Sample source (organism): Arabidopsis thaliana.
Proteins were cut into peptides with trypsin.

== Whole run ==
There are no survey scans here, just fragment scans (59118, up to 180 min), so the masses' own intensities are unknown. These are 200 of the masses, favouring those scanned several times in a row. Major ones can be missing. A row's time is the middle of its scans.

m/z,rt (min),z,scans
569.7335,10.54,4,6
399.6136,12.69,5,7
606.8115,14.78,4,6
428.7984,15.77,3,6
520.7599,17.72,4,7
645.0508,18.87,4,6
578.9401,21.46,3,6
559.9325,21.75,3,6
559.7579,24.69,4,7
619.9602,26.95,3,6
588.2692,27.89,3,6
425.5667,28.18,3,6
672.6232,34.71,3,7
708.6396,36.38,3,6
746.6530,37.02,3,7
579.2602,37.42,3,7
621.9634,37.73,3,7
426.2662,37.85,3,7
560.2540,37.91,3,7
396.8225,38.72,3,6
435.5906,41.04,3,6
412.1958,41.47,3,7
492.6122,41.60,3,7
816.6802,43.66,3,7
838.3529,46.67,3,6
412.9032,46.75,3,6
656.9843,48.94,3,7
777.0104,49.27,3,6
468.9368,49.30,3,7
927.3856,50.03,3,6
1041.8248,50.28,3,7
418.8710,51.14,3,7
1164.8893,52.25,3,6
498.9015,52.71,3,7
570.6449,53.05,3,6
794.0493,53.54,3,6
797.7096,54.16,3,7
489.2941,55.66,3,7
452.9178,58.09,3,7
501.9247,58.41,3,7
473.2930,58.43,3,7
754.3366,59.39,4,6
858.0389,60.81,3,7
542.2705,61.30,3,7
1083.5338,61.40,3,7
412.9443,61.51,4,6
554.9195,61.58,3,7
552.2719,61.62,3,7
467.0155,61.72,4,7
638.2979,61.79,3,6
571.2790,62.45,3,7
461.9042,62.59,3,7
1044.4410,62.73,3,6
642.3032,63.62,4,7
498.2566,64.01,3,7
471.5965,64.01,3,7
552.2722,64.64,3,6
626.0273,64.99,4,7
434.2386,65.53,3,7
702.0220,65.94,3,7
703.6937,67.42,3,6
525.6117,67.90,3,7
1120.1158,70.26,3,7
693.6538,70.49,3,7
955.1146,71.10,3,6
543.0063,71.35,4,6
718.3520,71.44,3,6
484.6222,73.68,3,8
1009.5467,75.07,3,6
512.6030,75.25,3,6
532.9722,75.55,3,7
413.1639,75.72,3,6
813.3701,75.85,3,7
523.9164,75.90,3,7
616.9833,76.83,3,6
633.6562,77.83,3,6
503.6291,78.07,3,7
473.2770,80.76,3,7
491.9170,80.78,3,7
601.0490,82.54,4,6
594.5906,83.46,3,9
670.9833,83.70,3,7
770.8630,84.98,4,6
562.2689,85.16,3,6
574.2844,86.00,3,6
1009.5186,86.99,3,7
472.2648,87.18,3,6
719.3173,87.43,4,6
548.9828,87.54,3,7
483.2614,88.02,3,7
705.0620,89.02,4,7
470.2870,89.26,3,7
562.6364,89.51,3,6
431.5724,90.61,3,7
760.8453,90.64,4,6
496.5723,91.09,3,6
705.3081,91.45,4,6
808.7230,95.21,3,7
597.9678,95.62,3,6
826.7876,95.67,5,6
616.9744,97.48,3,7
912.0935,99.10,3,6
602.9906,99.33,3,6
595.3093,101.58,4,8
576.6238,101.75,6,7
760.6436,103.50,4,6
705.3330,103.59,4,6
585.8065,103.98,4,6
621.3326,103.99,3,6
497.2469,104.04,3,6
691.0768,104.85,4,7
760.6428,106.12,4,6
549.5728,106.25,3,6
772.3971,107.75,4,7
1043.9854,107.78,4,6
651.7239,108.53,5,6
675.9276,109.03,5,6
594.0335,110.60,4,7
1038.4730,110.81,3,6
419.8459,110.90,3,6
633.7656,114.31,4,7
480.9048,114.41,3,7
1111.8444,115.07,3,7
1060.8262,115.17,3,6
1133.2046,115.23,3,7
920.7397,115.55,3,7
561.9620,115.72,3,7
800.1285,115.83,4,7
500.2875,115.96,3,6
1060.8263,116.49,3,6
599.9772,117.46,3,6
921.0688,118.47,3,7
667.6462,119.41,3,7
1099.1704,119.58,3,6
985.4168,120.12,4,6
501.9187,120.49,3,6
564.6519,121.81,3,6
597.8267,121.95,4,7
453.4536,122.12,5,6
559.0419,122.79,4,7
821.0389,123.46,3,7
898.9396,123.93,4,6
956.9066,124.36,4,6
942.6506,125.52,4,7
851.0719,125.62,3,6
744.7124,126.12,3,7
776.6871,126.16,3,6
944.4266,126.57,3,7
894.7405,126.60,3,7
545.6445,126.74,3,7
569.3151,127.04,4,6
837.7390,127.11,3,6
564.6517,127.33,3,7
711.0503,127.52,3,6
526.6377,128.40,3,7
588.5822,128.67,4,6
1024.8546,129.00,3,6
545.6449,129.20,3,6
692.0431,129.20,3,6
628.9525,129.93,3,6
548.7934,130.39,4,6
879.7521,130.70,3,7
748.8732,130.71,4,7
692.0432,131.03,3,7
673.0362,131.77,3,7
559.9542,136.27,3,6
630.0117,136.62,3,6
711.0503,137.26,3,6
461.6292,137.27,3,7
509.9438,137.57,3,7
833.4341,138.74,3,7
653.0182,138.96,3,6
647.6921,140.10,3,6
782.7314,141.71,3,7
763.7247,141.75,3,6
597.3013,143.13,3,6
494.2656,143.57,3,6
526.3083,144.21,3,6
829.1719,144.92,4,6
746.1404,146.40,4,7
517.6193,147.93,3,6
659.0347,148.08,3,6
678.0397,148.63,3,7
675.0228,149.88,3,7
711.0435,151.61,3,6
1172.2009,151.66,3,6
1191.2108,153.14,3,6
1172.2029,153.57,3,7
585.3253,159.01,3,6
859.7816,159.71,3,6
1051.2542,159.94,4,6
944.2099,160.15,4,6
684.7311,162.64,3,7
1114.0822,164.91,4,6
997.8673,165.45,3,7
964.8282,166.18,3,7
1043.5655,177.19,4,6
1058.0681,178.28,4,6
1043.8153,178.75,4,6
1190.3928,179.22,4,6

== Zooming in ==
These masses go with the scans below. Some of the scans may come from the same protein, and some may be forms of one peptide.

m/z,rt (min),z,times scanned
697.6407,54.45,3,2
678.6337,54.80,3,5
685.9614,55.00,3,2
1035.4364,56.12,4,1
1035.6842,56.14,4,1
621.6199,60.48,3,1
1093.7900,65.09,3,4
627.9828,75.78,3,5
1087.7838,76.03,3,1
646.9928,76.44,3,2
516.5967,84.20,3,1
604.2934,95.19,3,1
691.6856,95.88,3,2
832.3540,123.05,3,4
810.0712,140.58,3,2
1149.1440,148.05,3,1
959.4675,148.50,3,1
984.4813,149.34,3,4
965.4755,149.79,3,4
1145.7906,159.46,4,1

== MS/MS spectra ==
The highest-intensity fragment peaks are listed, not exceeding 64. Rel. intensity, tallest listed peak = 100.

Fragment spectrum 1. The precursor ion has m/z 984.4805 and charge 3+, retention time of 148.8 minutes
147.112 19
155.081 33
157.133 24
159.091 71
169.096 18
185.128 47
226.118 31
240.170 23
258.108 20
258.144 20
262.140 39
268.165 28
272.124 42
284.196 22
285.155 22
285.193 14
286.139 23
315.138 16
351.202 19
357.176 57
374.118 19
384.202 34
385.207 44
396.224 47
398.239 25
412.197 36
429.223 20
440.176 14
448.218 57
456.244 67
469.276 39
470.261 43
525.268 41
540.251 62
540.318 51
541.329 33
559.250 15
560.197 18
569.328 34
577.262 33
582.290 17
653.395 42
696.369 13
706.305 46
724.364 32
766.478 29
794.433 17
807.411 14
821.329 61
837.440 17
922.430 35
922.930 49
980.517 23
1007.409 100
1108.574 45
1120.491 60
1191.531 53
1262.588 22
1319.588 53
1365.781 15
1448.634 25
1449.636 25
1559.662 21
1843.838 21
Best candidate: ALVD[+57.0215]LPAGWQPGIQEGAALWDEEWDK (confidence 90%)
Source protein: Calcium-binding EF hand family protein (ATEH1, Q9LM78)
Ion assignments: 1007.41 [y(7)], 159.09 [Imm-W], 456.24 [b(4)], 540.25 [internal PAGWQ], 821.33 [y(6)], 1120.49 [y(8)], 448.22 [y(3)], 1191.53 [y(9)], 1319.59 [y(11)], 922.93 [y(16) 2+ M+1], 185.13 [b(2)], 396.22 [internal QPGI], 706.31 [y(5)], 1108.57 [b(10)], 385.21 [internal LVD[+57.0215]], 272.12 [internal VD[+57.0215]], 525.27 [internal PGIQE], 262.14 [y(2)], 412.20 [internal WQP], 922.43 [y(16) 2+], 569.33 [b(5)], 155.08 [internal PG], 577.26 [y(4)], 226.12 [internal QP], 268.17 [internal PGI], 1449.64 [y(12) M+1], 1448.63 [y(12)], 157.13 [a(2)], 286.14 [internal D[+57.0215]L], 980.52 [b(9)], 284.20 [b(3)], 1559.66 [y(13)-NH3], 1843.84 [y(16)], 258.11 [internal QE], 258.14 [internal D[+57.0215]L-CO], 374.12 [internal DEE], 147.11 [y(1)], 169.10 [internal PA], 560.20 [internal WDEE], 582.29 [internal PGIQEG], 794.43 [b(8)], 559.25 [y(4)-H2O]

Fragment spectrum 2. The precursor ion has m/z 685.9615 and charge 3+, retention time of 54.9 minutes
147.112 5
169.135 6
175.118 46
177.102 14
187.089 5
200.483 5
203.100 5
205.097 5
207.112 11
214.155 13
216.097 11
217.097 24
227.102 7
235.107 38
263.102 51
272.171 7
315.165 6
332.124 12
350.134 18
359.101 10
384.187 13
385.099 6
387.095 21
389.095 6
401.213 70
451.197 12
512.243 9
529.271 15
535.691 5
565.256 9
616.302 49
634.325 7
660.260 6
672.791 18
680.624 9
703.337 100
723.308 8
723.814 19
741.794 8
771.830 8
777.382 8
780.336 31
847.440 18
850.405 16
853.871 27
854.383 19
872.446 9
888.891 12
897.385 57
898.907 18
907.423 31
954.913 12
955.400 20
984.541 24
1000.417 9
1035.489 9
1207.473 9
Best candidate: FDSFNTSEAGAGFSSQPER and a sodium ion in place of a proton (+21.982 Da), position not fixed by the fragments (confidence 90%)
Source protein: Calcium-binding EF hand family protein (ATEH1, Q9LM78)
Ion assignments: 703.34 [y(6)], 401.21 [y(3)], 897.39 [y(17) 2+], 263.10 [b(2)], 616.30 [y(5)], 175.12 [y(1)], 235.11 [a(2)], 907.42 [y(8)], 780.34 [y(15) 2+], 853.87 [y(16) 2+], 350.13 [b(3)], 672.79 [y(13) 2+], 850.41 [y(7)], 529.27 [y(4)], 177.10 [internal GF-CO], 384.19 [y(3)-NH3], 332.12 [b(3)-H2O], 216.10 [internal NT], 1035.49 [y(10)], 512.24 [y(4)-NH3], 723.31 [y(14) 2+], 771.83 [y(15)-NH3 2+], 227.10 [internal PE], 205.10 [internal GF]

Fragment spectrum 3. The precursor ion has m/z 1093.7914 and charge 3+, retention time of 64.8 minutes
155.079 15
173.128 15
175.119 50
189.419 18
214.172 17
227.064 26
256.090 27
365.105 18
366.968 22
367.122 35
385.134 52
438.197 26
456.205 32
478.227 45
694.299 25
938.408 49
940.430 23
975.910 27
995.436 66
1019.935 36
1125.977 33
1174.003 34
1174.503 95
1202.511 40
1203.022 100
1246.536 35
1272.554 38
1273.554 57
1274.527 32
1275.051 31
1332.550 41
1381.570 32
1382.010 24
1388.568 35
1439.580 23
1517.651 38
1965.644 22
Best candidate: ENGTVDDGSGPPDSPTHVEDN[+0.9840]YGPFSETSDR (confidence 85%)
Source protein: Calcium-binding EF hand family protein (ATEH1, Q9LM78)
Ion assignments: 1203.02 [y(22) 2+], 1174.50 [y(21) 2+], 995.44 [y(9)], 1273.55 [y(11)], 385.13 [b(4)-NH3], 175.12 [y(1)], 938.41 [y(8)], 478.23 [y(4)], 1332.55 [y(25) 2+], 1019.94 [y(18) 2+], 1246.54 [y(23) 2+], 1388.57 [y(12)], 1125.98 [y(20) 2+], 1381.57 [y(26)-NH3 2+], 1275.05 [y(24) 2+], 227.06 [b(2)-NH3], 694.30 [y(6)], 1439.58 [y(27) 2+]

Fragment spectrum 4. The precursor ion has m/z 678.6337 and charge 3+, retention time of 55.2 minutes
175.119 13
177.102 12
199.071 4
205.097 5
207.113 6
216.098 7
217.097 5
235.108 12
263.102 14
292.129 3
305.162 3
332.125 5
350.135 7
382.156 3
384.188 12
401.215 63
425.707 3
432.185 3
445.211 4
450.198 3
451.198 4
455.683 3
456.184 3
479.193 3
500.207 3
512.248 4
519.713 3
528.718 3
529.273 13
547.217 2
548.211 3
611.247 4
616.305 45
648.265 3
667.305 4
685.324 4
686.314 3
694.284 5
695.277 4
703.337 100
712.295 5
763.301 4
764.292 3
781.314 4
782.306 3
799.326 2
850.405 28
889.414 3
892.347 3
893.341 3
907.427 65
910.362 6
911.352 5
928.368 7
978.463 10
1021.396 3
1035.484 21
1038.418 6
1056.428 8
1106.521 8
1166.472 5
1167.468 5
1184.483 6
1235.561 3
Compared with scan 2, this peptide measures about 21.98 Da lighter. The peaks in common include scan 2's y(1), y(3), y(4), y(5), y(6), y(7), y(8) and y(10).
Best candidate: FDSFNTSEAGAGFSSQPER (confidence 99%)
Source protein: Calcium-binding EF hand family protein (ATEH1, Q9LM78)
Ion assignments: 703.34 [y(6)], 907.43 [y(8)], 401.22 [y(3)], 616.31 [y(5)], 850.41 [y(7)], 1035.48 [y(10)], 263.10 [b(2)], 529.27 [y(4)], 175.12 [y(1)], 384.19 [y(3)-NH3], 235.11 [a(2)], 177.10 [internal GF-CO], 978.46 [y(9)], 1106.52 [y(11)], 1056.43 [b(10)], 216.10 [internal NT], 928.37 [b(8)], 350.14 [b(3)], 910.36 [b(8)-H2O], 1184.48 [b(12)], 1038.42 [b(10)-H2O], 1167.47 [b(12)-NH3], 332.13 [b(3)-H2O], 1166.47 [b(12)-H2O], 205.10 [internal GF], 712.30 [b(6)], 694.28 [b(6)-H2O], 781.31 [b(7)-H2O], 611.25 [b(5)], 512.25 [y(4)-NH3], 685.32 [y(6)-H2O], 445.21 [y(8)-H2O 2+], 292.13 [internal GFS], 889.41 [y(8)-H2O], 782.31 [b(7)-NH3], 450.20 [internal SFNT], 425.71 [y(7) 2+], 686.31 [y(6)-NH3], 1235.56 [y(12)], 479.19 [b(4)-H2O], 799.33 [b(7)]

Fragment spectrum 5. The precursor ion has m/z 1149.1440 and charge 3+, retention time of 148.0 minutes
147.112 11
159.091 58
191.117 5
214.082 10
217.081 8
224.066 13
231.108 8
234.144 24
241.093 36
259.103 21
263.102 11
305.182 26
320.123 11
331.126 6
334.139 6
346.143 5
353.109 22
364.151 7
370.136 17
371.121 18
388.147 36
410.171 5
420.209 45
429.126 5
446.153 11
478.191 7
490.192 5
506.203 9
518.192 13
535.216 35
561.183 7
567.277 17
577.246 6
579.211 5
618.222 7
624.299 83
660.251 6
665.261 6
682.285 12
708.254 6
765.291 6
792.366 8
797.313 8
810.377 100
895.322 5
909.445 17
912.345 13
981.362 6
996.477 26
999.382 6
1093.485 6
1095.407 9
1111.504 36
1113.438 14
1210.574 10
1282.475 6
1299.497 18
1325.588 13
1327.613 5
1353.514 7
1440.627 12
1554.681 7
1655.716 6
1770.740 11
Best candidate: [+57.0215]-NSEFFDDSNWASAFDTNDDVDSVWGFDASK (confidence 70%)
Source protein: Calcium-binding EF hand family protein (ATEH1, Q9LM78), if the peptide is right
Ion assignments: 810.38 [y(7)], 624.30 [y(6)], 159.09 [Imm-W], 420.21 [y(4)], 241.09 [b(2)-H2O], 1111.50 [y(10)], 388.15 [b(3)], 535.22 [b(4)], 305.18 [y(3)], 996.48 [y(9)], 234.14 [y(2)], 259.10 [b(2)], 1299.50 [b(10)], 371.12 [b(3)-NH3], 909.45 [y(8)], 567.28 [y(5)], 370.14 [b(3)-H2O], 912.35 [b(7)], 518.19 [b(4)-NH3], 1325.59 [y(12)], 1440.63 [y(13)], 682.29 [b(5)], 446.15 [internal DTND], 263.10 [internal FD], 1770.74 [y(16)], 320.12 [internal GFD], 147.11 [y(1)], 1210.57 [y(11)], 506.20 [internal WGFD], 1095.41 [b(9)-H2O], 797.31 [b(6)], 231.11 [a(2)], 217.08 [internal SE], 792.37 [y(7)-H2O], 1554.68 [y(14)], 1353.51 [b(11)-NH3], 478.19 [internal FDTN], 364.15 [internal SEF], 1093.49 [y(10)-H2O], 1655.72 [y(15)], 1282.48 [b(10)-NH3], 981.36 [b(8)-H2O], 331.13 [internal DTN], 334.14 [internal AFD], 665.26 [b(5)-NH3], 410.17 [internal FFD]

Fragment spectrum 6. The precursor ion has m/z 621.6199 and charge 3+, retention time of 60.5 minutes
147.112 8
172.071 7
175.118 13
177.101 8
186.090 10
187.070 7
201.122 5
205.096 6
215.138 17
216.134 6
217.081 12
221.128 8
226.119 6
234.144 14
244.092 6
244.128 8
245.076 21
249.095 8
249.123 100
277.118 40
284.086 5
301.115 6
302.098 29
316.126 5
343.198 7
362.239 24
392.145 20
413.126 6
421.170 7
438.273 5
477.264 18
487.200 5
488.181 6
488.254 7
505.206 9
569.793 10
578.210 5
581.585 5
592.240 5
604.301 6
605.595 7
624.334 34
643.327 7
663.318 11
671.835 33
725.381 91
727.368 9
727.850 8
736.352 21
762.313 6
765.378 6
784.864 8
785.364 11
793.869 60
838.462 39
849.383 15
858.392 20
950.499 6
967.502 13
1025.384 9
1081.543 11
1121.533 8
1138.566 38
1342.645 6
Best candidate: FEDEGFGNEITFDKSK (confidence 99%)
Source protein: Calcium-binding EF hand family protein (ATEH1, Q9LM78)
Ion assignments: 249.12 [a(2)], 725.38 [y(6)], 793.87 [y(14) 2+], 277.12 [b(2)], 838.46 [y(7)], 1138.57 [y(10)], 624.33 [y(5)], 671.84 [y(12) 2+], 302.10 [internal DEG], 362.24 [y(3)], 245.08 [internal ED], 736.35 [y(13) 2+], 858.39 [y(15) 2+], 392.15 [b(3)], 477.26 [y(4)], 215.14 [internal IT], 849.38 [y(15)-H2O 2+], 234.14 [y(2)], 967.50 [y(8)], 217.08 [internal ED-CO], 663.32 [y(12)-NH3 2+], 785.36 [y(14)-NH3 2+], 1081.54 [y(9)], 569.79 [y(10) 2+], 1025.38 [b(9)], 244.13 [internal DK], 177.10 [internal GF-CO], 784.86 [y(14)-H2O 2+], 727.85 [y(13)-NH3 2+], 147.11 [y(1)], 1121.53 [y(10)-NH3], 172.07 [internal GN], 643.33 [y(11) 2+], 187.07 [internal EG], 1342.65 [y(12)], 301.12 [internal GNE], 205.10 [internal GF], 216.13 [y(2)-H2O], 244.09 [internal NE], 578.21 [b(5)], 284.09 [internal DEG-H2O]

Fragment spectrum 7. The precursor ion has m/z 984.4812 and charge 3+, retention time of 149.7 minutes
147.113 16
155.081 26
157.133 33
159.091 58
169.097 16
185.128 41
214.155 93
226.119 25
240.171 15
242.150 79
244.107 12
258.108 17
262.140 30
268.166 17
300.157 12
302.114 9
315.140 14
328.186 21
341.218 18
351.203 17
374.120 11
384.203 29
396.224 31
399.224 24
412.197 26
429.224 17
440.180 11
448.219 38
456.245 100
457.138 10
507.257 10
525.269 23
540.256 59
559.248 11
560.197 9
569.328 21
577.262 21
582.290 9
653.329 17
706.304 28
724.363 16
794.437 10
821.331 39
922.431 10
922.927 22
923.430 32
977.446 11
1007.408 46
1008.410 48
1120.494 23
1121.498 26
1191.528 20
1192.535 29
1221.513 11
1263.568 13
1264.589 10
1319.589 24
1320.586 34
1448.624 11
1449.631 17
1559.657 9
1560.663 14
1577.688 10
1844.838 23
Same precursor as scan 1. A modification may sit on another residue here, which would move the fragments between the two sites. The peaks in common include that scan's y(5), y(6), y(7), y(8), y(9), y(11), y(12) and y(16) 2+.
Best candidate: [+57.0215]-ALVDLPAGWQPGIQEGAALWDEEWDK (confidence 70%)
Source protein: Calcium-binding EF hand family protein (ATEH1, Q9LM78), if the peptide is right
Ion assignments: 456.25 [b(4)], 214.16 [a(2)], 242.15 [b(2)], 540.26 [internal PAGWQ], 159.09 [Imm-W], 1008.41 [y(7) M+1], 1007.41 [y(7)], 185.13 [internal AL], 821.33 [y(6)], 448.22 [y(3)], 1320.59 [y(11) M+1], 157.13 [internal AL-CO], 396.22 [internal QPGI], 262.14 [y(2)], 1192.54 [y(9) M+1], 706.30 [y(5)], 412.20 [internal WQP], 1121.50 [y(8) M+1], 155.08 [internal PG], 226.12 [internal QP], 1319.59 [y(11)], 525.27 [internal PGIQE], 1120.49 [y(8)], 577.26 [y(4)], 328.19 [internal LVD], 569.33 [b(5)], 1191.53 [y(9)], 341.22 [b(3)], 268.17 [internal PGI], 1449.63 [y(12) M+1], 258.11 [internal QE], 147.11 [y(1)], 169.10 [internal PA], 1560.66 [y(13)-NH3 M+1], 244.11 [internal GW], 559.25 [y(4)-H2O], 374.12 [internal DEE], 977.45 [y(17)-H2O 2+], 1448.62 [y(12)], 794.44 [b(8)], 922.43 [y(16) 2+], 302.11 [internal WD], 582.29 [internal PGIQEG], 560.20 [internal WDEE], 1559.66 [y(13)-NH3]

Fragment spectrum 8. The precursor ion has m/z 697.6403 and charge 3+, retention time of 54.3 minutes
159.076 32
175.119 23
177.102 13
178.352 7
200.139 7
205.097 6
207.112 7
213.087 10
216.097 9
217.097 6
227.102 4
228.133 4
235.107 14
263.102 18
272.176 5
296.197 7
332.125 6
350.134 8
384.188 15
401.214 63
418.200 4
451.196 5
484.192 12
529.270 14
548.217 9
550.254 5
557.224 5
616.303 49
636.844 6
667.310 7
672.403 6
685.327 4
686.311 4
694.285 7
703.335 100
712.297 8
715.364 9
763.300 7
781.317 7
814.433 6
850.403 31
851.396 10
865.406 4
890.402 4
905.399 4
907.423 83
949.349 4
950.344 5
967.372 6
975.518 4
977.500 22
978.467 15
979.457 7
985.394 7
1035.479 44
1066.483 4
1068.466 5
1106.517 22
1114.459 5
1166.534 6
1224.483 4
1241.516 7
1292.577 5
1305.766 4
Relative to scan 4, this peptide measures about 57.02 Da heavier. The peaks in common include that scan's y(4), y(5), y(6), y(7), y(8), y(9), y(10) and y(11). Shifted by that mass: that scan's b(8) to 985.39, b(12) to 1241.52, y(12) to 1292.58.
Best candidate: FDSFNTSE[+57.0215]AGAGFSSQPER (confidence 90%)
Source protein: Calcium-binding EF hand family protein (ATEH1, Q9LM78)
Ion assignments: 703.34 [y(6)], 907.42 [y(8)], 401.21 [y(3)], 616.30 [y(5)], 1035.48 [y(10)], 850.40 [y(7)], 175.12 [y(1)], 1106.52 [y(11)], 263.10 [b(2)], 978.47 [y(9)], 384.19 [y(3)-NH3], 235.11 [a(2)], 529.27 [y(4)], 177.10 [internal GF-CO], 216.10 [internal NT], 350.13 [b(3)], 712.30 [b(6)], 985.39 [b(8)], 694.29 [b(6)-H2O], 781.32 [b(7)-H2O], 1241.52 [b(12)], 205.10 [internal GF], 332.13 [b(3)-H2O], 967.37 [b(8)-H2O], 1292.58 [y(12)], 227.10 [internal PE], 890.40 [y(8)-NH3], 685.33 [y(6)-H2O], 686.31 [y(6)-NH3], 1224.48 [b(12)-NH3]

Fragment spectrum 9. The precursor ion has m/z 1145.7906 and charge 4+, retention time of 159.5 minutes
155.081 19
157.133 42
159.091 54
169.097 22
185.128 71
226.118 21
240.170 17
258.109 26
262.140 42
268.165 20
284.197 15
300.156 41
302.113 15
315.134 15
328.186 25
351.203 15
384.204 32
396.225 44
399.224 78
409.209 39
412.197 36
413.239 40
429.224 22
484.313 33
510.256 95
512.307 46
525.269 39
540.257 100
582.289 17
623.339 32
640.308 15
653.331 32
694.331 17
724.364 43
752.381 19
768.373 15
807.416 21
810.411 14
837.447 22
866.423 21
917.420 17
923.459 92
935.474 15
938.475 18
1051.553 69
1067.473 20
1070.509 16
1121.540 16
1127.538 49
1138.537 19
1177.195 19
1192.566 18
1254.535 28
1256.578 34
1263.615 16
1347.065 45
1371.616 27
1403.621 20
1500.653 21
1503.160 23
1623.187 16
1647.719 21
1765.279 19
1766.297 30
Best candidate: ALVDLPAGWQPGIQEGAALWDEEWD[+57.0215]KFEDEGFGNEITFDK (confidence 35%) or ALVDLPAGWQPGIQEGAALWDEEWDK[+57.0215]FEDEGFGNEITFDK (confidence 25%) or ALVDLPAGWQPGIQEGAALWDE[+57.0215]EWDKFEDEGFGNEITFDK (confidence 5%) or ALVDLPAGWQPGIQEGAALWDEE[+57.0215]WDKFEDEGFGNEITFDK (confidence 5%)
The fragments leave the site open.
Source protein: Calcium-binding EF hand family protein (ATEH1, Q9LM78), if the peptide is right
Ion assignments, assuming the first: 540.26 [internal PAGWQ], 510.26 [y(4)], 399.22 [b(4)], 185.13 [b(2)], 1051.55 [b(10)], 159.09 [Imm-W], 1127.54 [y(10)], 512.31 [b(5)], 1347.07 [y(21) 2+], 396.23 [internal QPGI], 157.13 [a(2)], 262.14 [y(2)], 409.21 [y(3)], 525.27 [internal PGIQE], 412.20 [internal WQP], 1256.58 [y(11)], 484.31 [a(5)], 623.34 [y(5)], 1371.62 [y(12)], 258.11 [internal QE], 328.19 [internal LVD], 1503.16 [y(25) 2+], 169.10 [internal PA], 866.42 [y(7)], 226.12 [internal QP], 1500.65 [y(13)], 1647.72 [y(14)], 1403.62 [y(22) 2+], 268.17 [internal PGI], 1067.47 [y(17) 2+], 1765.28 [y(30) 2+], 752.38 [y(6)], 155.08 [internal PG], 1177.20 [y(30) 3+], 582.29 [internal PGIQEG], 1623.19 [y(27)-NH3 2+], 1070.51 [y(9)], 302.11 [internal WD], 284.20 [b(3)]

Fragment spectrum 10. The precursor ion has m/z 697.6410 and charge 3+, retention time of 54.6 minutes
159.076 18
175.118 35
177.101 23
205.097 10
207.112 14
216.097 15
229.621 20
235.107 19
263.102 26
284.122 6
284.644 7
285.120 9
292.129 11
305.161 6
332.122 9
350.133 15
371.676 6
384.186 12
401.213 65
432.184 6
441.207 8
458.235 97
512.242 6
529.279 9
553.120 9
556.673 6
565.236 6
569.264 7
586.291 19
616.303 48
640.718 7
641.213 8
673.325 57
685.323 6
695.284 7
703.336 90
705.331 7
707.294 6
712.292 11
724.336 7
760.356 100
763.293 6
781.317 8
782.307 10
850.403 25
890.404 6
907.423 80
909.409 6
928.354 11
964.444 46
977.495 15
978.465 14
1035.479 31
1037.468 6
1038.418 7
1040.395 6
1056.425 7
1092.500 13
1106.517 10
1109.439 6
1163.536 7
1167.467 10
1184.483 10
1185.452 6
Same precursor as scan 8 and at about the same time. A modification may sit on another residue here, which would move the fragments between the two sites. Shared peaks include that scan's b(2), b(3), b(6) and y(1).
Best candidate: FDSFNTSEAGAGFSSQPE[+57.0215]R (confidence 60%) or FDSFNTSE[+57.0215]AGAGFSSQPER (confidence 10%)
The fragments leave the site open.
Source protein: Calcium-binding EF hand family protein (ATEH1, Q9LM78), if the peptide is right
Ion assignments, assuming the first: 760.36 [y(6)], 458.24 [y(3)], 907.42 [y(7)], 673.33 [y(5)], 964.44 [y(8)], 175.12 [y(1)], 1035.48 [y(9)], 263.10 [b(2)], 177.10 [internal GF-CO], 229.62 [y(3) 2+], 586.29 [y(4)], 235.11 [a(2)], 216.10 [internal NT], 350.13 [b(3)], 1092.50 [y(10)], 292.13 [internal GFS], 712.29 [b(6)], 1184.48 [b(12)], 205.10 [internal GF], 332.12 [b(3)-H2O], 441.21 [y(3)-NH3], 781.32 [b(7)-H2O], 1056.43 [b(10)], 1038.42 [b(10)-H2O], 1163.54 [y(11)], 284.64 [y(4)-H2O 2+], 569.26 [y(4)-NH3], 1109.44 [b(11)-H2O], 890.40 [y(7)-NH3], 284.12 [internal PE[+57.0215]], 371.68 [y(6)-H2O 2+]

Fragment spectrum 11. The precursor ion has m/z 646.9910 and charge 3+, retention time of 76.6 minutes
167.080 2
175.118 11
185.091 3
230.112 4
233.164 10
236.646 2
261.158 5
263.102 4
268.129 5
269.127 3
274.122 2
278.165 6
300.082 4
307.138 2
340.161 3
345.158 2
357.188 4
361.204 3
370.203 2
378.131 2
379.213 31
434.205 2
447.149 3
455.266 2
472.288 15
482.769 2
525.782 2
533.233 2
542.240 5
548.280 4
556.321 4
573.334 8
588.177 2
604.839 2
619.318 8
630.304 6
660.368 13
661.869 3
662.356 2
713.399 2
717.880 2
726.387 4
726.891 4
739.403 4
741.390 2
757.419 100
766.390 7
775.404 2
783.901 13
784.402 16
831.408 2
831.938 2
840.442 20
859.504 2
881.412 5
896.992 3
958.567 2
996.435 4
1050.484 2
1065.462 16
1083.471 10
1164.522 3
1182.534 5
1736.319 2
Best candidate: K[+57.0215]SQFAFDDSVPSTPLSR (confidence 25%) or [+57.0215]-KSQFAFDDSVPSTPLSR (confidence 20%)
The fragments leave the site open.
Source protein: Calcium-binding EF hand family protein (ATEH1, Q9LM78), if the peptide is right
Ion assignments, assuming the first: 757.42 [y(7)], 379.21 [y(7) 2+], 1065.46 [b(9)-H2O], 472.29 [y(4)], 660.37 [y(6)], 175.12 [y(1)], 1083.47 [b(9)], 573.33 [y(5)], 619.32 [b(5)], 766.39 [b(6)], 278.17 [y(5)-H2O 2+], 1182.53 [b(10)], 881.41 [b(7)], 542.24 [b(9) 2+], 996.44 [b(8)], 739.40 [y(7)-H2O], 548.28 [b(4)], 263.10 [internal FD], 185.09 [internal PS], 1164.52 [b(10)-H2O], 455.27 [y(4)-NH3], 533.23 [b(9)-H2O 2+], 236.65 [y(4) 2+], 434.21 [internal SQFA], 167.08 [internal PS-H2O], 378.13 [internal FDD], 370.20 [y(7)-H2O 2+]

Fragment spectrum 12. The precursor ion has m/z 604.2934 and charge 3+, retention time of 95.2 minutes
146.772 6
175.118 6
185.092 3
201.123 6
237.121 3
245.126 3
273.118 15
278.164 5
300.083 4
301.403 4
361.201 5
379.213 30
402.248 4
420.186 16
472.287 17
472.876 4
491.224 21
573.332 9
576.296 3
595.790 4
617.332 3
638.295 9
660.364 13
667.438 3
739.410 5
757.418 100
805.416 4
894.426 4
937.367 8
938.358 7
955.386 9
Best candidate: [+57.0215]-SQFAFDDSVPSTPLSR (confidence 70%)
Source protein: Calcium-binding EF hand family protein (ATEH1, Q9LM78), if the peptide is right
Ion assignments: 757.42 [y(7)], 379.21 [y(7) 2+], 491.22 [b(4)], 472.29 [y(4)], 420.19 [b(3)], 273.12 [b(2)], 660.36 [y(6)], 573.33 [y(5)], 638.30 [b(5)], 955.39 [b(8)], 937.37 [b(8)-H2O], 938.36 [b(8)-NH3], 175.12 [y(1)], 201.12 [internal LS], 278.16 [y(5)-H2O 2+], 739.41 [y(7)-H2O], 185.09 [internal PS], 245.13 [a(2)]

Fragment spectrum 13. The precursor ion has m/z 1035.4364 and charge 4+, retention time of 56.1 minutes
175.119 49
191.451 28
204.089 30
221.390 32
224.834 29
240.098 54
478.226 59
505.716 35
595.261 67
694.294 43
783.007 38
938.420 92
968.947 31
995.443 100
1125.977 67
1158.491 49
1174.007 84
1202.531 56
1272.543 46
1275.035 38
Best candidate: EQNSSGEKEN[+0.9840]GTVDDGSGPPDSPTHVEDNYGPFSETSDR (confidence 40%) or EQN[+0.9840]SSGEKENGTVDDGSGPPDSPTHVEDNYGPFSETSDR (confidence 5%) or EQNSSGEKENGTVDDGSGPPDSPTHVEDNYGPFSETSDR with an M+1 precursor (confidence 5%)
Either deamidation, or the instrument picked a heavier isotope.
Source protein: Calcium-binding EF hand family protein (ATEH1, Q9LM78), if the peptide is right
Ion assignments, assuming the first: 995.44 [y(9)], 938.42 [y(8)], 1174.01 [y(21) 2+], 478.23 [y(4)], 1202.53 [y(22) 2+], 240.10 [b(2)-H2O], 1158.49 [y(10)], 175.12 [y(1)], 1272.54 [y(11)], 694.29 [y(6)], 783.01 [y(21) 3+]

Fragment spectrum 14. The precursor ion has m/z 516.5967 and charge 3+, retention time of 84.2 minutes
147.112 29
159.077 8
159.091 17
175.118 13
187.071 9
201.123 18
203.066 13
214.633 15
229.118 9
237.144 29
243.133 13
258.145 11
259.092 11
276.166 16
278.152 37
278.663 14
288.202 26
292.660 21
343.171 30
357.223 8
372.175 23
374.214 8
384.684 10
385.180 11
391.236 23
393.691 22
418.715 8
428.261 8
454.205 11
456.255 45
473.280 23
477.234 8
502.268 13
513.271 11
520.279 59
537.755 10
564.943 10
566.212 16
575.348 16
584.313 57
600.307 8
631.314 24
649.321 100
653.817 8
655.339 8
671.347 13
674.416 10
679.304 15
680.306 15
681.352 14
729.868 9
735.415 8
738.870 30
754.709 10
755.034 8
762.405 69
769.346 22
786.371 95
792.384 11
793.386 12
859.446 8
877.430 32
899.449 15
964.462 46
Best candidate: ADRIQSDLEELMK (confidence 99%)
Source protein: Calcium-binding EF hand family protein (ATEH1, Q9LM78)
Ion assignments: 649.32 [y(5)], 786.37 [b(7)], 762.41 [y(6)], 520.28 [y(4)], 584.31 [b(5)], 964.46 [y(8)], 456.26 [b(4)], 278.15 [y(2)], 877.43 [y(7)], 343.17 [b(3)], 738.87 [y(12) 2+], 147.11 [y(1)], 631.31 [y(5)-H2O], 391.24 [y(3)], 372.18 [internal LEE], 769.35 [b(7)-NH3], 393.69 [b(7) 2+], 292.66 [b(5) 2+], 201.12 [internal DL-CO], 899.45 [b(8)], 681.35 [y(11) 2+], 502.27 [y(4)-H2O], 203.07 [internal SD], 671.35 [b(6)], 243.13 [internal LE], 259.09 [internal EE], 385.18 [b(7)-NH3 2+], 537.76 [y(9)-H2O 2+], 384.68 [b(7)-H2O 2+], 229.12 [internal DL], 729.87 [y(12)-H2O 2+], 187.07 [b(2)], 428.26 [a(4)], 159.08 [a(2)]

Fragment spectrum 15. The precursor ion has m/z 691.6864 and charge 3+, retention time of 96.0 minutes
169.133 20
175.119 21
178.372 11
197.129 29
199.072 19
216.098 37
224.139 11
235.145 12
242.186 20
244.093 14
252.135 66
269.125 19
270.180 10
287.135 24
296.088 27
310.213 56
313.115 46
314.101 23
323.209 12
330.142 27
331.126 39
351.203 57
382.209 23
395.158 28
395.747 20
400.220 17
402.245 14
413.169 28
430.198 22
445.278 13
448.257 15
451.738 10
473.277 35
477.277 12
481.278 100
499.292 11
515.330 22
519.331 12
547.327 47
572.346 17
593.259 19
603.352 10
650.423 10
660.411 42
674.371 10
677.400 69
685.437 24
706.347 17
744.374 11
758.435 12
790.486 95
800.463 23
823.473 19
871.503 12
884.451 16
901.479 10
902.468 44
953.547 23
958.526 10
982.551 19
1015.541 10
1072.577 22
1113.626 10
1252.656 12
Best candidate: SQAIVNMEQGGSADGLLQVR (confidence 99%)
Source protein: Calcium-binding EF hand family protein (ATEH1, Q9LM78)
Ion assignments: 481.28 [b(5)-H2O], 331.13 [internal GSAD], 216.10 [b(2)], 330.14 [internal QGGS], 685.44 [y(6)], 287.14 [b(3)], 382.21 [b(4)-H2O], 800.46 [y(7)], 515.33 [y(4)], 1072.58 [y(11)], 175.12 [y(1)], 269.13 [b(3)-H2O], 199.07 [b(2)-NH3], 400.22 [b(4)], 402.25 [y(3)], 244.09 [internal ADG], 871.50 [y(8)], 744.37 [b(7)], 499.29 [b(5)], 1015.54 [y(10)], 958.53 [y(9)]

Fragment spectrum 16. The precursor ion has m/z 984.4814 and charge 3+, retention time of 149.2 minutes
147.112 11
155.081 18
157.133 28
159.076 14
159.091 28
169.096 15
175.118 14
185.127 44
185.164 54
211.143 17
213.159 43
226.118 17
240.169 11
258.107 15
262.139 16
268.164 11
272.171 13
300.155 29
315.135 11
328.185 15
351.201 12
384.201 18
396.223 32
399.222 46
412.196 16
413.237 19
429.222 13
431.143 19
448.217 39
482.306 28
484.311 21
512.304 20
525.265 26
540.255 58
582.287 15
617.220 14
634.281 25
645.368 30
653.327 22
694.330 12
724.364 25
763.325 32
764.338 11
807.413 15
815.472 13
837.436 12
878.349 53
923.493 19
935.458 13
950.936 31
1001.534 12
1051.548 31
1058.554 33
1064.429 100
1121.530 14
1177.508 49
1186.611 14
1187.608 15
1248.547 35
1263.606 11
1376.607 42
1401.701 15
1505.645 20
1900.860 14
The same precursor as scan 1 and at about the same time. A modification may sit on another residue here, which would move the fragments between the two sites. Recurring here: that scan's b(2), y(1), y(2) and y(3).
Best candidate: ALVDLPAGWQPGIQEGAALWDEE[+57.0215]WDK (confidence 85%)
Source protein: Calcium-binding EF hand family protein (ATEH1, Q9LM78)
Ion assignments: 1064.43 [y(7)], 540.26 [internal PAGWQ], 185.16 [internal LV-CO], 878.35 [y(6)], 1177.51 [y(8)], 399.22 [b(4)], 185.13 [b(2)], 213.16 [internal LV], 1376.61 [y(11)], 448.22 [y(3)], 1248.55 [y(9)], 763.33 [y(5)], 396.22 [internal QPGI], 1051.55 [b(10)], 950.94 [y(16) 2+], 157.13 [a(2)], 159.09 [Imm-W], 525.27 [internal PGIQE], 634.28 [y(4)], 484.31 [a(5)], 1505.65 [y(12)], 512.30 [b(5)], 923.49 [b(9)], 155.08 [internal PG], 226.12 [internal QP], 211.14 [internal LP], 262.14 [y(2)], 412.20 [internal WQP], 328.19 [internal LVD], 258.11 [internal QE], 1187.61 [b(12)-H2O], 582.29 [internal PGIQEG], 169.10 [internal PA], 1900.86 [y(16)], 617.22 [internal WDEE[+57.0215]], 147.11 [y(1)], 268.16 [internal PGI]

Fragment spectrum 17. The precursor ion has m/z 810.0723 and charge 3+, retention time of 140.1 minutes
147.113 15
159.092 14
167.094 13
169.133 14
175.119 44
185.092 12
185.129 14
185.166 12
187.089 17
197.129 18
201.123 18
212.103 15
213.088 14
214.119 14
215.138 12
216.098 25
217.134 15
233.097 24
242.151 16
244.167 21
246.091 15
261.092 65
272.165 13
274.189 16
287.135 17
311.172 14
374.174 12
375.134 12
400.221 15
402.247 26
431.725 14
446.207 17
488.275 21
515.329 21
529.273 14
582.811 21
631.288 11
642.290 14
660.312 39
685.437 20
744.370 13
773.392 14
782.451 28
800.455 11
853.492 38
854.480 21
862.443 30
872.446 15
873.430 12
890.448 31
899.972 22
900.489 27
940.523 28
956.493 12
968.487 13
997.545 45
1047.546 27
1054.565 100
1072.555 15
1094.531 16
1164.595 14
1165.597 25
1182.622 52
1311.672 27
Best candidate: unidentified

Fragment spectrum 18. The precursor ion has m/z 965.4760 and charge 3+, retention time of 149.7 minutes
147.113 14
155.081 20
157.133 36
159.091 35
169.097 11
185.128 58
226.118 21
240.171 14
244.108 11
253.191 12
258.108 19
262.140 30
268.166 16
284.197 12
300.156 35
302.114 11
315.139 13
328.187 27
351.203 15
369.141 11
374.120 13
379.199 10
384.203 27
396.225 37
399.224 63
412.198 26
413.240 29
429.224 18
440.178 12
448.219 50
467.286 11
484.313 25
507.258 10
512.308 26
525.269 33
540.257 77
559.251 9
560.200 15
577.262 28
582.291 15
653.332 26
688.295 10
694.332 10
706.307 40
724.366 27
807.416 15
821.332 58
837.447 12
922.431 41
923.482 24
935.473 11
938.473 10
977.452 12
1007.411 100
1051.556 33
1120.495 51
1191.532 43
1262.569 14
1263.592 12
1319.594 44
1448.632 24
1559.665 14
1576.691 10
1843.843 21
Relative to scan 1, the neutral mass is about 57.01 Da lighter. Shared peaks include that scan's y(6), y(7), y(8), y(9), y(11), y(12), y(16) and y(16) 2+. Shifted by that mass: that scan's b(4) to 399.22, b(5) to 512.31, b(10) to 1051.56.
Best candidate: ALVDLPAGWQPGIQEGAALWDEEWDK (confidence 99%)
Source protein: Calcium-binding EF hand family protein (ATEH1, Q9LM78)
Ion assignments: 1007.41 [y(7)], 540.26 [internal PAGWQ], 399.22 [b(4)], 185.13 [b(2)], 821.33 [y(6)], 1120.50 [y(8)], 448.22 [y(3)], 1319.59 [y(11)], 1191.53 [y(9)], 922.43 [y(16) 2+], 706.31 [y(5)], 396.23 [internal QPGI], 157.13 [a(2)], 159.09 [Imm-W], 525.27 [internal PGIQE], 1051.56 [b(10)], 262.14 [y(2)], 577.26 [y(4)], 328.19 [internal LVD], 412.20 [internal WQP], 512.31 [b(5)], 484.31 [a(5)], 1448.63 [y(12)], 1843.84 [y(16)], 226.12 [internal QP], 155.08 [internal PG], 258.11 [internal QE], 268.17 [internal PGI], 560.20 [internal WDEE], 582.29 [internal PGIQEG], 1559.67 [y(13)-NH3], 1262.57 [y(10)], 147.11 [y(1)], 374.12 [internal DEE], 284.20 [b(3)], 977.45 [y(17)-H2O 2+], 244.11 [internal GW], 302.11 [internal WD], 169.10 [internal PA], 1576.69 [y(13)], 688.30 [y(5)-H2O], 559.25 [y(4)-H2O]

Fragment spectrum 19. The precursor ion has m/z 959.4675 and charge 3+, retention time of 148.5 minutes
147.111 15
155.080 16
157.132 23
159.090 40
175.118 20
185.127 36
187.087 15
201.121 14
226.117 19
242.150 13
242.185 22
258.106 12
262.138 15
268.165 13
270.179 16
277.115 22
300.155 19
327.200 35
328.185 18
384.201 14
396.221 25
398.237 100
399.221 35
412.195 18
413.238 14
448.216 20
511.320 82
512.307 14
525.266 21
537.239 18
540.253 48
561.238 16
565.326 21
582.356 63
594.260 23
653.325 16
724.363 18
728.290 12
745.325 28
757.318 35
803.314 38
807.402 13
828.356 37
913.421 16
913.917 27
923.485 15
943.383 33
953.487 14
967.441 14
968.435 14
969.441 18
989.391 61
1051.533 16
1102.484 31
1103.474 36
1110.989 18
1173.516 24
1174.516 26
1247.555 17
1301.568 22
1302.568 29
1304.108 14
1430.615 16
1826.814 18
Compared with scan 18, this peptide measures about 18.03 Da lighter. Shared peaks include scan 18's b(2), b(4), b(5), y(1), y(2) and y(3). Shifted by that mass: that scan's y(6) to 803.31, y(7) to 989.39, y(8) to 1102.48, y(9) to 1173.52, y(11) to 1301.57.
Best candidate: ALVDLPAGWQPGIQEGAALWD[-18.0106]EEWDK (confidence 50%) or ALVDLPAGWQPGIQEGAALWDE[-18.0106]EWDK (confidence 20%) or ALVDLPAGWQPGIQEGAALWDEE[-18.0106]WDK (confidence 20%)
The fragments leave the site open.
Source protein: Calcium-binding EF hand family protein (ATEH1, Q9LM78)
Ion assignments, assuming the first: 989.39 [y(7)], 540.25 [internal PAGWQ], 159.09 [Imm-W], 803.31 [y(6)], 185.13 [b(2)], 399.22 [b(4)], 1102.48 [y(8)], 1302.57 [y(11) M+1], 913.92 [y(16) 2+ M+1], 1174.52 [y(21)-NH3 2+], 396.22 [internal QPGI], 1173.52 [y(9)], 157.13 [a(2)], 1301.57 [y(11)], 525.27 [internal PGIQE], 448.22 [y(3)], 226.12 [internal PAG], 412.20 [internal WQP], 328.19 [internal LVD], 913.42 [y(16) 2+], 1430.62 [y(12)], 923.49 [b(9)], 147.11 [y(1)], 262.14 [y(2)], 968.44 [y(17)-H2O 2+], 512.31 [b(5)], 268.17 [internal PGI], 258.11 [internal EGA]

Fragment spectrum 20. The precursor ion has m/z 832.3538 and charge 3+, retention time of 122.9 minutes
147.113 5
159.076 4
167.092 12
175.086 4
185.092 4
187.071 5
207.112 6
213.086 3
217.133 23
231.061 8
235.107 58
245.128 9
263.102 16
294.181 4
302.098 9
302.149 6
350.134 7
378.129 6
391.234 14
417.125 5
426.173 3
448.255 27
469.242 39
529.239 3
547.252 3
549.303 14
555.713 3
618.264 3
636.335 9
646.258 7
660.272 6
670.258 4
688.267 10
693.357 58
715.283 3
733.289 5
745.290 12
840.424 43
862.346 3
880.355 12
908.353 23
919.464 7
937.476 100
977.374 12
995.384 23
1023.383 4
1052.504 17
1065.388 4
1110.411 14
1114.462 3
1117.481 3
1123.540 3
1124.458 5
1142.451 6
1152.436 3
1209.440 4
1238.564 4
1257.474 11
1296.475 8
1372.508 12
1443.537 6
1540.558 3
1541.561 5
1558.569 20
Best candidate: DFSGSH[+57.0215]GYSFDDADPFGSTGPFK (confidence 70%)
Source protein: Calcium-binding EF hand family protein (ATEH1, Q9LM78), if the peptide is right
Ion assignments: 937.48 [y(9)], 235.11 [a(2)], 693.36 [y(7)], 840.42 [y(8)], 469.24 [y(9) 2+], 448.26 [y(4)], 217.13 [internal PF-CO], 908.35 [b(8)], 995.38 [b(9)], 1558.57 [b(14)], 1052.50 [y(10)], 263.10 [b(2)], 549.30 [y(5)], 391.23 [y(3)], 880.36 [a(8)], 977.37 [b(9)-H2O], 745.29 [b(7)], 1372.51 [b(12)], 1257.47 [b(11)], 688.27 [b(6)], 245.13 [internal PF], 636.34 [y(6)], 302.10 [internal DDA], 231.06 [internal DD], 919.46 [y(9)-H2O], 350.13 [b(3)], 302.15 [internal PFG], 1443.54 [b(13)], 1142.45 [b(10)], 660.27 [a(6)], 378.13 [internal FDD], 147.11 [y(1)], 417.13 [internal DDAD], 1541.56 [b(14)-H2O M+1], 187.07 [internal DA], 159.08 [internal TG], 294.18 [y(2)], 185.09 [internal DP-CO], 1238.56 [y(12)], 670.26 [b(6)-H2O], 426.17 [internal SGSH[+57.0215]], 1123.54 [y(11)], 1114.46 [a(10)], 213.09 [internal DP], 1540.56 [b(14)-H2O], 547.25 [internal PFGSTG]

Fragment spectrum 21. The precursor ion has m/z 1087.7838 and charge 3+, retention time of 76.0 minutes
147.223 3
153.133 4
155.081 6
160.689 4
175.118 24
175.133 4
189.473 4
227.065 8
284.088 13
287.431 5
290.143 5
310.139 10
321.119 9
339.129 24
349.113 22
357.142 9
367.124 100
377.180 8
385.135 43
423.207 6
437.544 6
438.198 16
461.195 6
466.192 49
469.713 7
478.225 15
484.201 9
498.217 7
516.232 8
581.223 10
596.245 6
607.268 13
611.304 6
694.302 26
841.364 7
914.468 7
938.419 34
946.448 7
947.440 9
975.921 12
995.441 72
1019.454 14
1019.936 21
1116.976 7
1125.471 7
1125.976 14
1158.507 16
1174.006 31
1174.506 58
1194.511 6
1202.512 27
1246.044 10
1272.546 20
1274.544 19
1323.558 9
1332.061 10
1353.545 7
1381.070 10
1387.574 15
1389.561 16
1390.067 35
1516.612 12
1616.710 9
Relative to scan 3, the neutral mass is about 18.02 Da lighter. The peaks in common include that scan's y(1), y(4), y(6), y(8) and y(9).
Best candidate: EN[-17.0265]GTVDDGSGPPDSPTHVEDNYGPFSETSDR (confidence 70%)
Source protein: Calcium-binding EF hand family protein (ATEH1, Q9LM78), if the peptide is right
Ion assignments: 367.12 [b(4)-H2O], 995.44 [y(9)], 1174.51 [y(21) 2+ M+1], 466.19 [b(5)-H2O], 385.14 [b(4)], 1390.07 [y(26) 2+ M+1], 938.42 [y(8)], 1174.01 [y(21) 2+], 1202.51 [y(22) 2+], 694.30 [y(6)], 175.12 [y(1)], 1272.55 [y(11)], 1274.54 [y(24) 2+], 1389.56 [y(26) 2+], 1158.51 [y(10)], 1387.57 [y(12)], 478.23 [y(4)], 1125.98 [y(20) 2+ M+1], 1019.45 [y(18) 2+], 284.09 [b(3)], 607.27 [y(5)], 975.92 [y(17) 2+], 1516.61 [y(13)], 1332.06 [y(25) 2+], 1381.07 [y(26)-NH3 2+], 581.22 [b(6)-H2O], 310.14 [internal PPD], 1246.04 [y(23) 2+], 484.20 [b(5)], 1323.56 [y(25)-NH3 2+], 357.14 [a(4)], 227.07 [b(2)], 377.18 [y(3)], 841.36 [y(7)], 498.22 [y(9) 2+], 1125.47 [y(20) 2+], 1116.98 [y(20)-NH3 2+], 469.71 [y(8) 2+], 155.08 [internal GP], 461.20 [y(4)-NH3], 290.14 [y(2)]

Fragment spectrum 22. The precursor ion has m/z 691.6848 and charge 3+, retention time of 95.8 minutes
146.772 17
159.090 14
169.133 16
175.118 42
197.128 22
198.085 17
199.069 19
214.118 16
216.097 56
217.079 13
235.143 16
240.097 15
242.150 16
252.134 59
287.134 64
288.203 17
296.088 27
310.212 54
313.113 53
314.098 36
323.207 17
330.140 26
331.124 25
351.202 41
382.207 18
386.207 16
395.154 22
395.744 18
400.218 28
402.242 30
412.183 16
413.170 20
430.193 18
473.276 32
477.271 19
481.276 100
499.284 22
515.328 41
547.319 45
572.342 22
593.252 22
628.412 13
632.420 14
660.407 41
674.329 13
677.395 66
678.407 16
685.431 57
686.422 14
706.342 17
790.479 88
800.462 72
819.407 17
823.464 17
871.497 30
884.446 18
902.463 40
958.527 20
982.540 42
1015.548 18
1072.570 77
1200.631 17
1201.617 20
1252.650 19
Same precursor as scan 15 and at about the same time. Recurring here: scan 15's y(3), y(4), y(6), y(7), y(8), y(9), y(10) and y(11).
Best candidate: SQAIVNMEQGGSADGLLQVR (confidence 99%)
Source protein: Calcium-binding EF hand family protein (ATEH1, Q9LM78)
Ion assignments: 481.28 [b(5)-H2O], 1072.57 [y(11)], 800.46 [y(7)], 287.13 [b(3)], 685.43 [y(6)], 216.10 [b(2)], 175.12 [y(1)], 515.33 [y(4)], 402.24 [y(3)], 871.50 [y(8)], 400.22 [b(4)], 330.14 [internal QGGS], 331.12 [internal GSAD], 499.28 [b(5)], 958.53 [y(9)], 199.07 [b(2)-NH3], 382.21 [b(4)-H2O], 1015.55 [y(10)], 198.09 [b(2)-H2O], 1200.63 [y(12)], 628.41 [y(5)]

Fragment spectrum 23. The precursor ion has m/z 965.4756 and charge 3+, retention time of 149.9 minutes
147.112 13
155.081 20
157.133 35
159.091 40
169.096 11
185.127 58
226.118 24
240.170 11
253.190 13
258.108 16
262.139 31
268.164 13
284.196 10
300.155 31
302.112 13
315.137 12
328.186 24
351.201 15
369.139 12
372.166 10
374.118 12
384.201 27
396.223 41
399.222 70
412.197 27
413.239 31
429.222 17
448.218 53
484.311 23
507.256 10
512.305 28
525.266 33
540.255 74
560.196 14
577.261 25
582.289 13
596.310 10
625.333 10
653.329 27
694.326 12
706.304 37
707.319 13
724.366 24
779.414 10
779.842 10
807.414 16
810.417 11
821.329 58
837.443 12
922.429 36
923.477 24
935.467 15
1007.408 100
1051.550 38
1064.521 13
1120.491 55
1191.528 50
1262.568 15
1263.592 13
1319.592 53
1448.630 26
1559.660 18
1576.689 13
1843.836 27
Same precursor as scan 18 and at about the same time. The peaks in common include scan 18's y(8), y(9), y(10), y(11), y(12), y(13), y(16) and y(16) 2+.
Best candidate: ALVDLPAGWQPGIQEGAALWDEEWDK (confidence 99%)
Source protein: Calcium-binding EF hand family protein (ATEH1, Q9LM78)
Ion assignments: 1007.41 [y(7)], 540.26 [internal PAGWQ], 399.22 [b(4)], 185.13 [b(2)], 821.33 [y(6)], 1120.49 [y(8)], 448.22 [y(3)], 1319.59 [y(11)], 1191.53 [y(9)], 396.22 [internal QPGI], 159.09 [Imm-W], 1051.55 [b(10)], 706.30 [y(5)], 922.43 [y(16) 2+], 157.13 [a(2)], 525.27 [internal PGIQE], 262.14 [y(2)], 512.31 [b(5)], 1843.84 [y(16)], 412.20 [internal WQP], 1448.63 [y(12)], 577.26 [y(4)], 328.19 [internal LVD], 226.12 [internal QP], 484.31 [a(5)], 155.08 [internal PG], 1559.66 [y(13)-NH3], 258.11 [internal QE], 1262.57 [y(10)], 560.20 [internal WDEE], 582.29 [internal PGIQEG], 1576.69 [y(13)], 268.16 [internal PGI], 147.11 [y(1)], 302.11 [internal WD], 374.12 [internal DEE], 169.10 [internal PA], 779.84 [y(13)-H2O 2+], 372.17 [internal GWQ], 284.20 [b(3)]

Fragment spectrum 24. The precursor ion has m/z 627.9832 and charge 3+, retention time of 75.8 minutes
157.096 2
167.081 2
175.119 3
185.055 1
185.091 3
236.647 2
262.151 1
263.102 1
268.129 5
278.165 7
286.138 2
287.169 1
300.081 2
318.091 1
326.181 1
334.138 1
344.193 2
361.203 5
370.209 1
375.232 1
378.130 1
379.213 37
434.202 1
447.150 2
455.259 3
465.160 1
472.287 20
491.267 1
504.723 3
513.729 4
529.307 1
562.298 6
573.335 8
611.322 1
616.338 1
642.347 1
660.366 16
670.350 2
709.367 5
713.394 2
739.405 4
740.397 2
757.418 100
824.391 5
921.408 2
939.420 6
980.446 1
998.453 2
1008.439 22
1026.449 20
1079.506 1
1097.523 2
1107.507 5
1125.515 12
Best candidate: KSQFAFDDSVPSTPLSR (confidence 99%)
Source protein: Calcium-binding EF hand family protein (ATEH1, Q9LM78)
Ion assignments: 757.42 [y(7)], 379.21 [y(7) 2+], 1008.44 [b(9)-H2O], 472.29 [y(4)], 1026.45 [b(9)], 660.37 [y(6)], 1125.52 [b(10)], 573.34 [y(5)], 278.17 [y(5)-H2O 2+], 562.30 [b(5)], 939.42 [b(8)], 268.13 [internal PST-H2O], 1107.51 [b(10)-H2O], 709.37 [b(6)], 824.39 [b(7)], 513.73 [b(9) 2+], 739.41 [y(7)-H2O], 185.09 [internal PS], 504.72 [b(9)-H2O 2+], 455.26 [y(4)-NH3], 175.12 [y(1)], 921.41 [b(8)-H2O], 157.10 [internal PS-CO], 236.65 [y(4) 2+], 344.19 [b(3)], 1097.52 [a(10)], 300.08 [internal DDS-H2O], 286.14 [internal PST], 998.45 [a(9)], 740.40 [y(7)-NH3], 167.08 [internal PS-H2O], 263.10 [internal FD], 378.13 [internal FDD], 370.21 [y(7)-H2O 2+], 287.17 [y(5) 2+], 262.15 [y(2)], 318.09 [internal DDS], 465.16 [internal FDDS], 375.23 [y(3)], 326.18 [b(3)-H2O], 434.20 [internal SQFA], 334.14 [internal AFD]

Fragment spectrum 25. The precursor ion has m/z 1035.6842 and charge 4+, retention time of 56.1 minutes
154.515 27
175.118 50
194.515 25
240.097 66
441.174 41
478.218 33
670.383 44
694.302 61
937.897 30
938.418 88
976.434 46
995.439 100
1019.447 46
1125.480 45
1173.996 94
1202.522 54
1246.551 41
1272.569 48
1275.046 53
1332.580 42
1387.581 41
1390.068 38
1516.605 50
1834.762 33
Best candidate: EQNSSGEKEN[+0.9840]GTVDDGSGPPDSPTHVEDNYGPFSETSDR with an M+1 precursor (confidence 80%) or EQN[+0.9840]SSGEKENGTVDDGSGPPDSPTHVEDNYGPFSETSDR with an M+1 precursor (confidence 5%)
Source protein: Calcium-binding EF hand family protein (ATEH1, Q9LM78)
Ion assignments, assuming the first: 995.44 [y(9)], 1174.00 [y(21) 2+], 938.42 [y(8)], 240.10 [b(2)-H2O], 694.30 [y(6)], 1202.52 [y(22) 2+], 1516.61 [y(13)], 175.12 [y(1)], 1272.57 [y(11)], 1019.45 [y(18) 2+], 1125.48 [y(20) 2+], 1387.58 [y(12)], 441.17 [b(4)-H2O], 478.22 [y(4)]

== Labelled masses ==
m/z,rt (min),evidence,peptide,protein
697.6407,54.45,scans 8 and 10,FDSFNTSE[+57.0215]AGAGFSSQPER,ATEH1
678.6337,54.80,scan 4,FDSFNTSEAGAGFSSQPER,ATEH1
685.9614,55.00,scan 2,FDSFNTSEAGAGFSSQPER with a sodium ion in place of a proton (+21.982 Da) (unlocalised),ATEH1
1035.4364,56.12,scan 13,EQNSSGEKEN[+0.9840]GTVDDGSGPPDSPTHVEDNYGPFSETSDR (only a guess),"ATEH1, if the peptide is right"
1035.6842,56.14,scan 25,EQNSSGEKEN[+0.9840]GTVDDGSGPPDSPTHVEDNYGPFSETSDR with an M+1 precursor (uncertain),ATEH1
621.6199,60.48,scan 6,FEDEGFGNEITFDKSK,ATEH1
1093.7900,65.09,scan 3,ENGTVDDGSGPPDSPTHVEDN[+0.9840]YGPFSETSDR,ATEH1
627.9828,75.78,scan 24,KSQFAFDDSVPSTPLSR,ATEH1
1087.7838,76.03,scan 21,EN[-17.0265]GTVDDGSGPPDSPTHVEDNYGPFSETSDR (uncertain),"ATEH1, if the peptide is right"
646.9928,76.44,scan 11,K[+57.0215]SQFAFDDSVPSTPLSR (only a guess),"ATEH1, if the peptide is right"
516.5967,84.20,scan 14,ADRIQSDLEELMK,ATEH1
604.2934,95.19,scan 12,[+57.0215]-SQFAFDDSVPSTPLSR (uncertain),"ATEH1, if the peptide is right"
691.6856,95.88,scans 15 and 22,SQAIVNMEQGGSADGLLQVR,ATEH1
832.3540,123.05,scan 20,DFSGSH[+57.0215]GYSFDDADPFGSTGPFK (uncertain),"ATEH1, if the peptide is right"
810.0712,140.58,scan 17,unlabelled,-
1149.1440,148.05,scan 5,[+57.0215]-NSEFFDDSNWASAFDTNDDVDSVWGFDASK (uncertain),"ATEH1, if the peptide is right"
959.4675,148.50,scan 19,ALVDLPAGWQPGIQEGAALWD[-18.0106]EEWDK (site uncertain),ATEH1
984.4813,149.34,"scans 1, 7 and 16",ALVD[+57.0215]LPAGWQPGIQEGAALWDEEWDK,ATEH1
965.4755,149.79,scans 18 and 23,ALVDLPAGWQPGIQEGAALWDEEWDK,ATEH1
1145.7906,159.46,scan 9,ALVDLPAGWQPGIQEGAALWDEEWD[+57.0215]KFEDEGFGNEITFDK (only a guess),"ATEH1, if the peptide is right"

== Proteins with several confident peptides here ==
- Scans 1, 2, 3, 4, 6, 8, 14, 15, 16, 18, 19, 22, 23, 24 and 25: 8 peptides of Calcium-binding EF hand family protein (ATEH1, Q9LM78). These scans cover residues 629-661, 678-758, 858-874 and 898-916 of its 1019 residues. Scans 5, 7, 9, 10, 11, 12, 13, 20 and 21 may belong here too.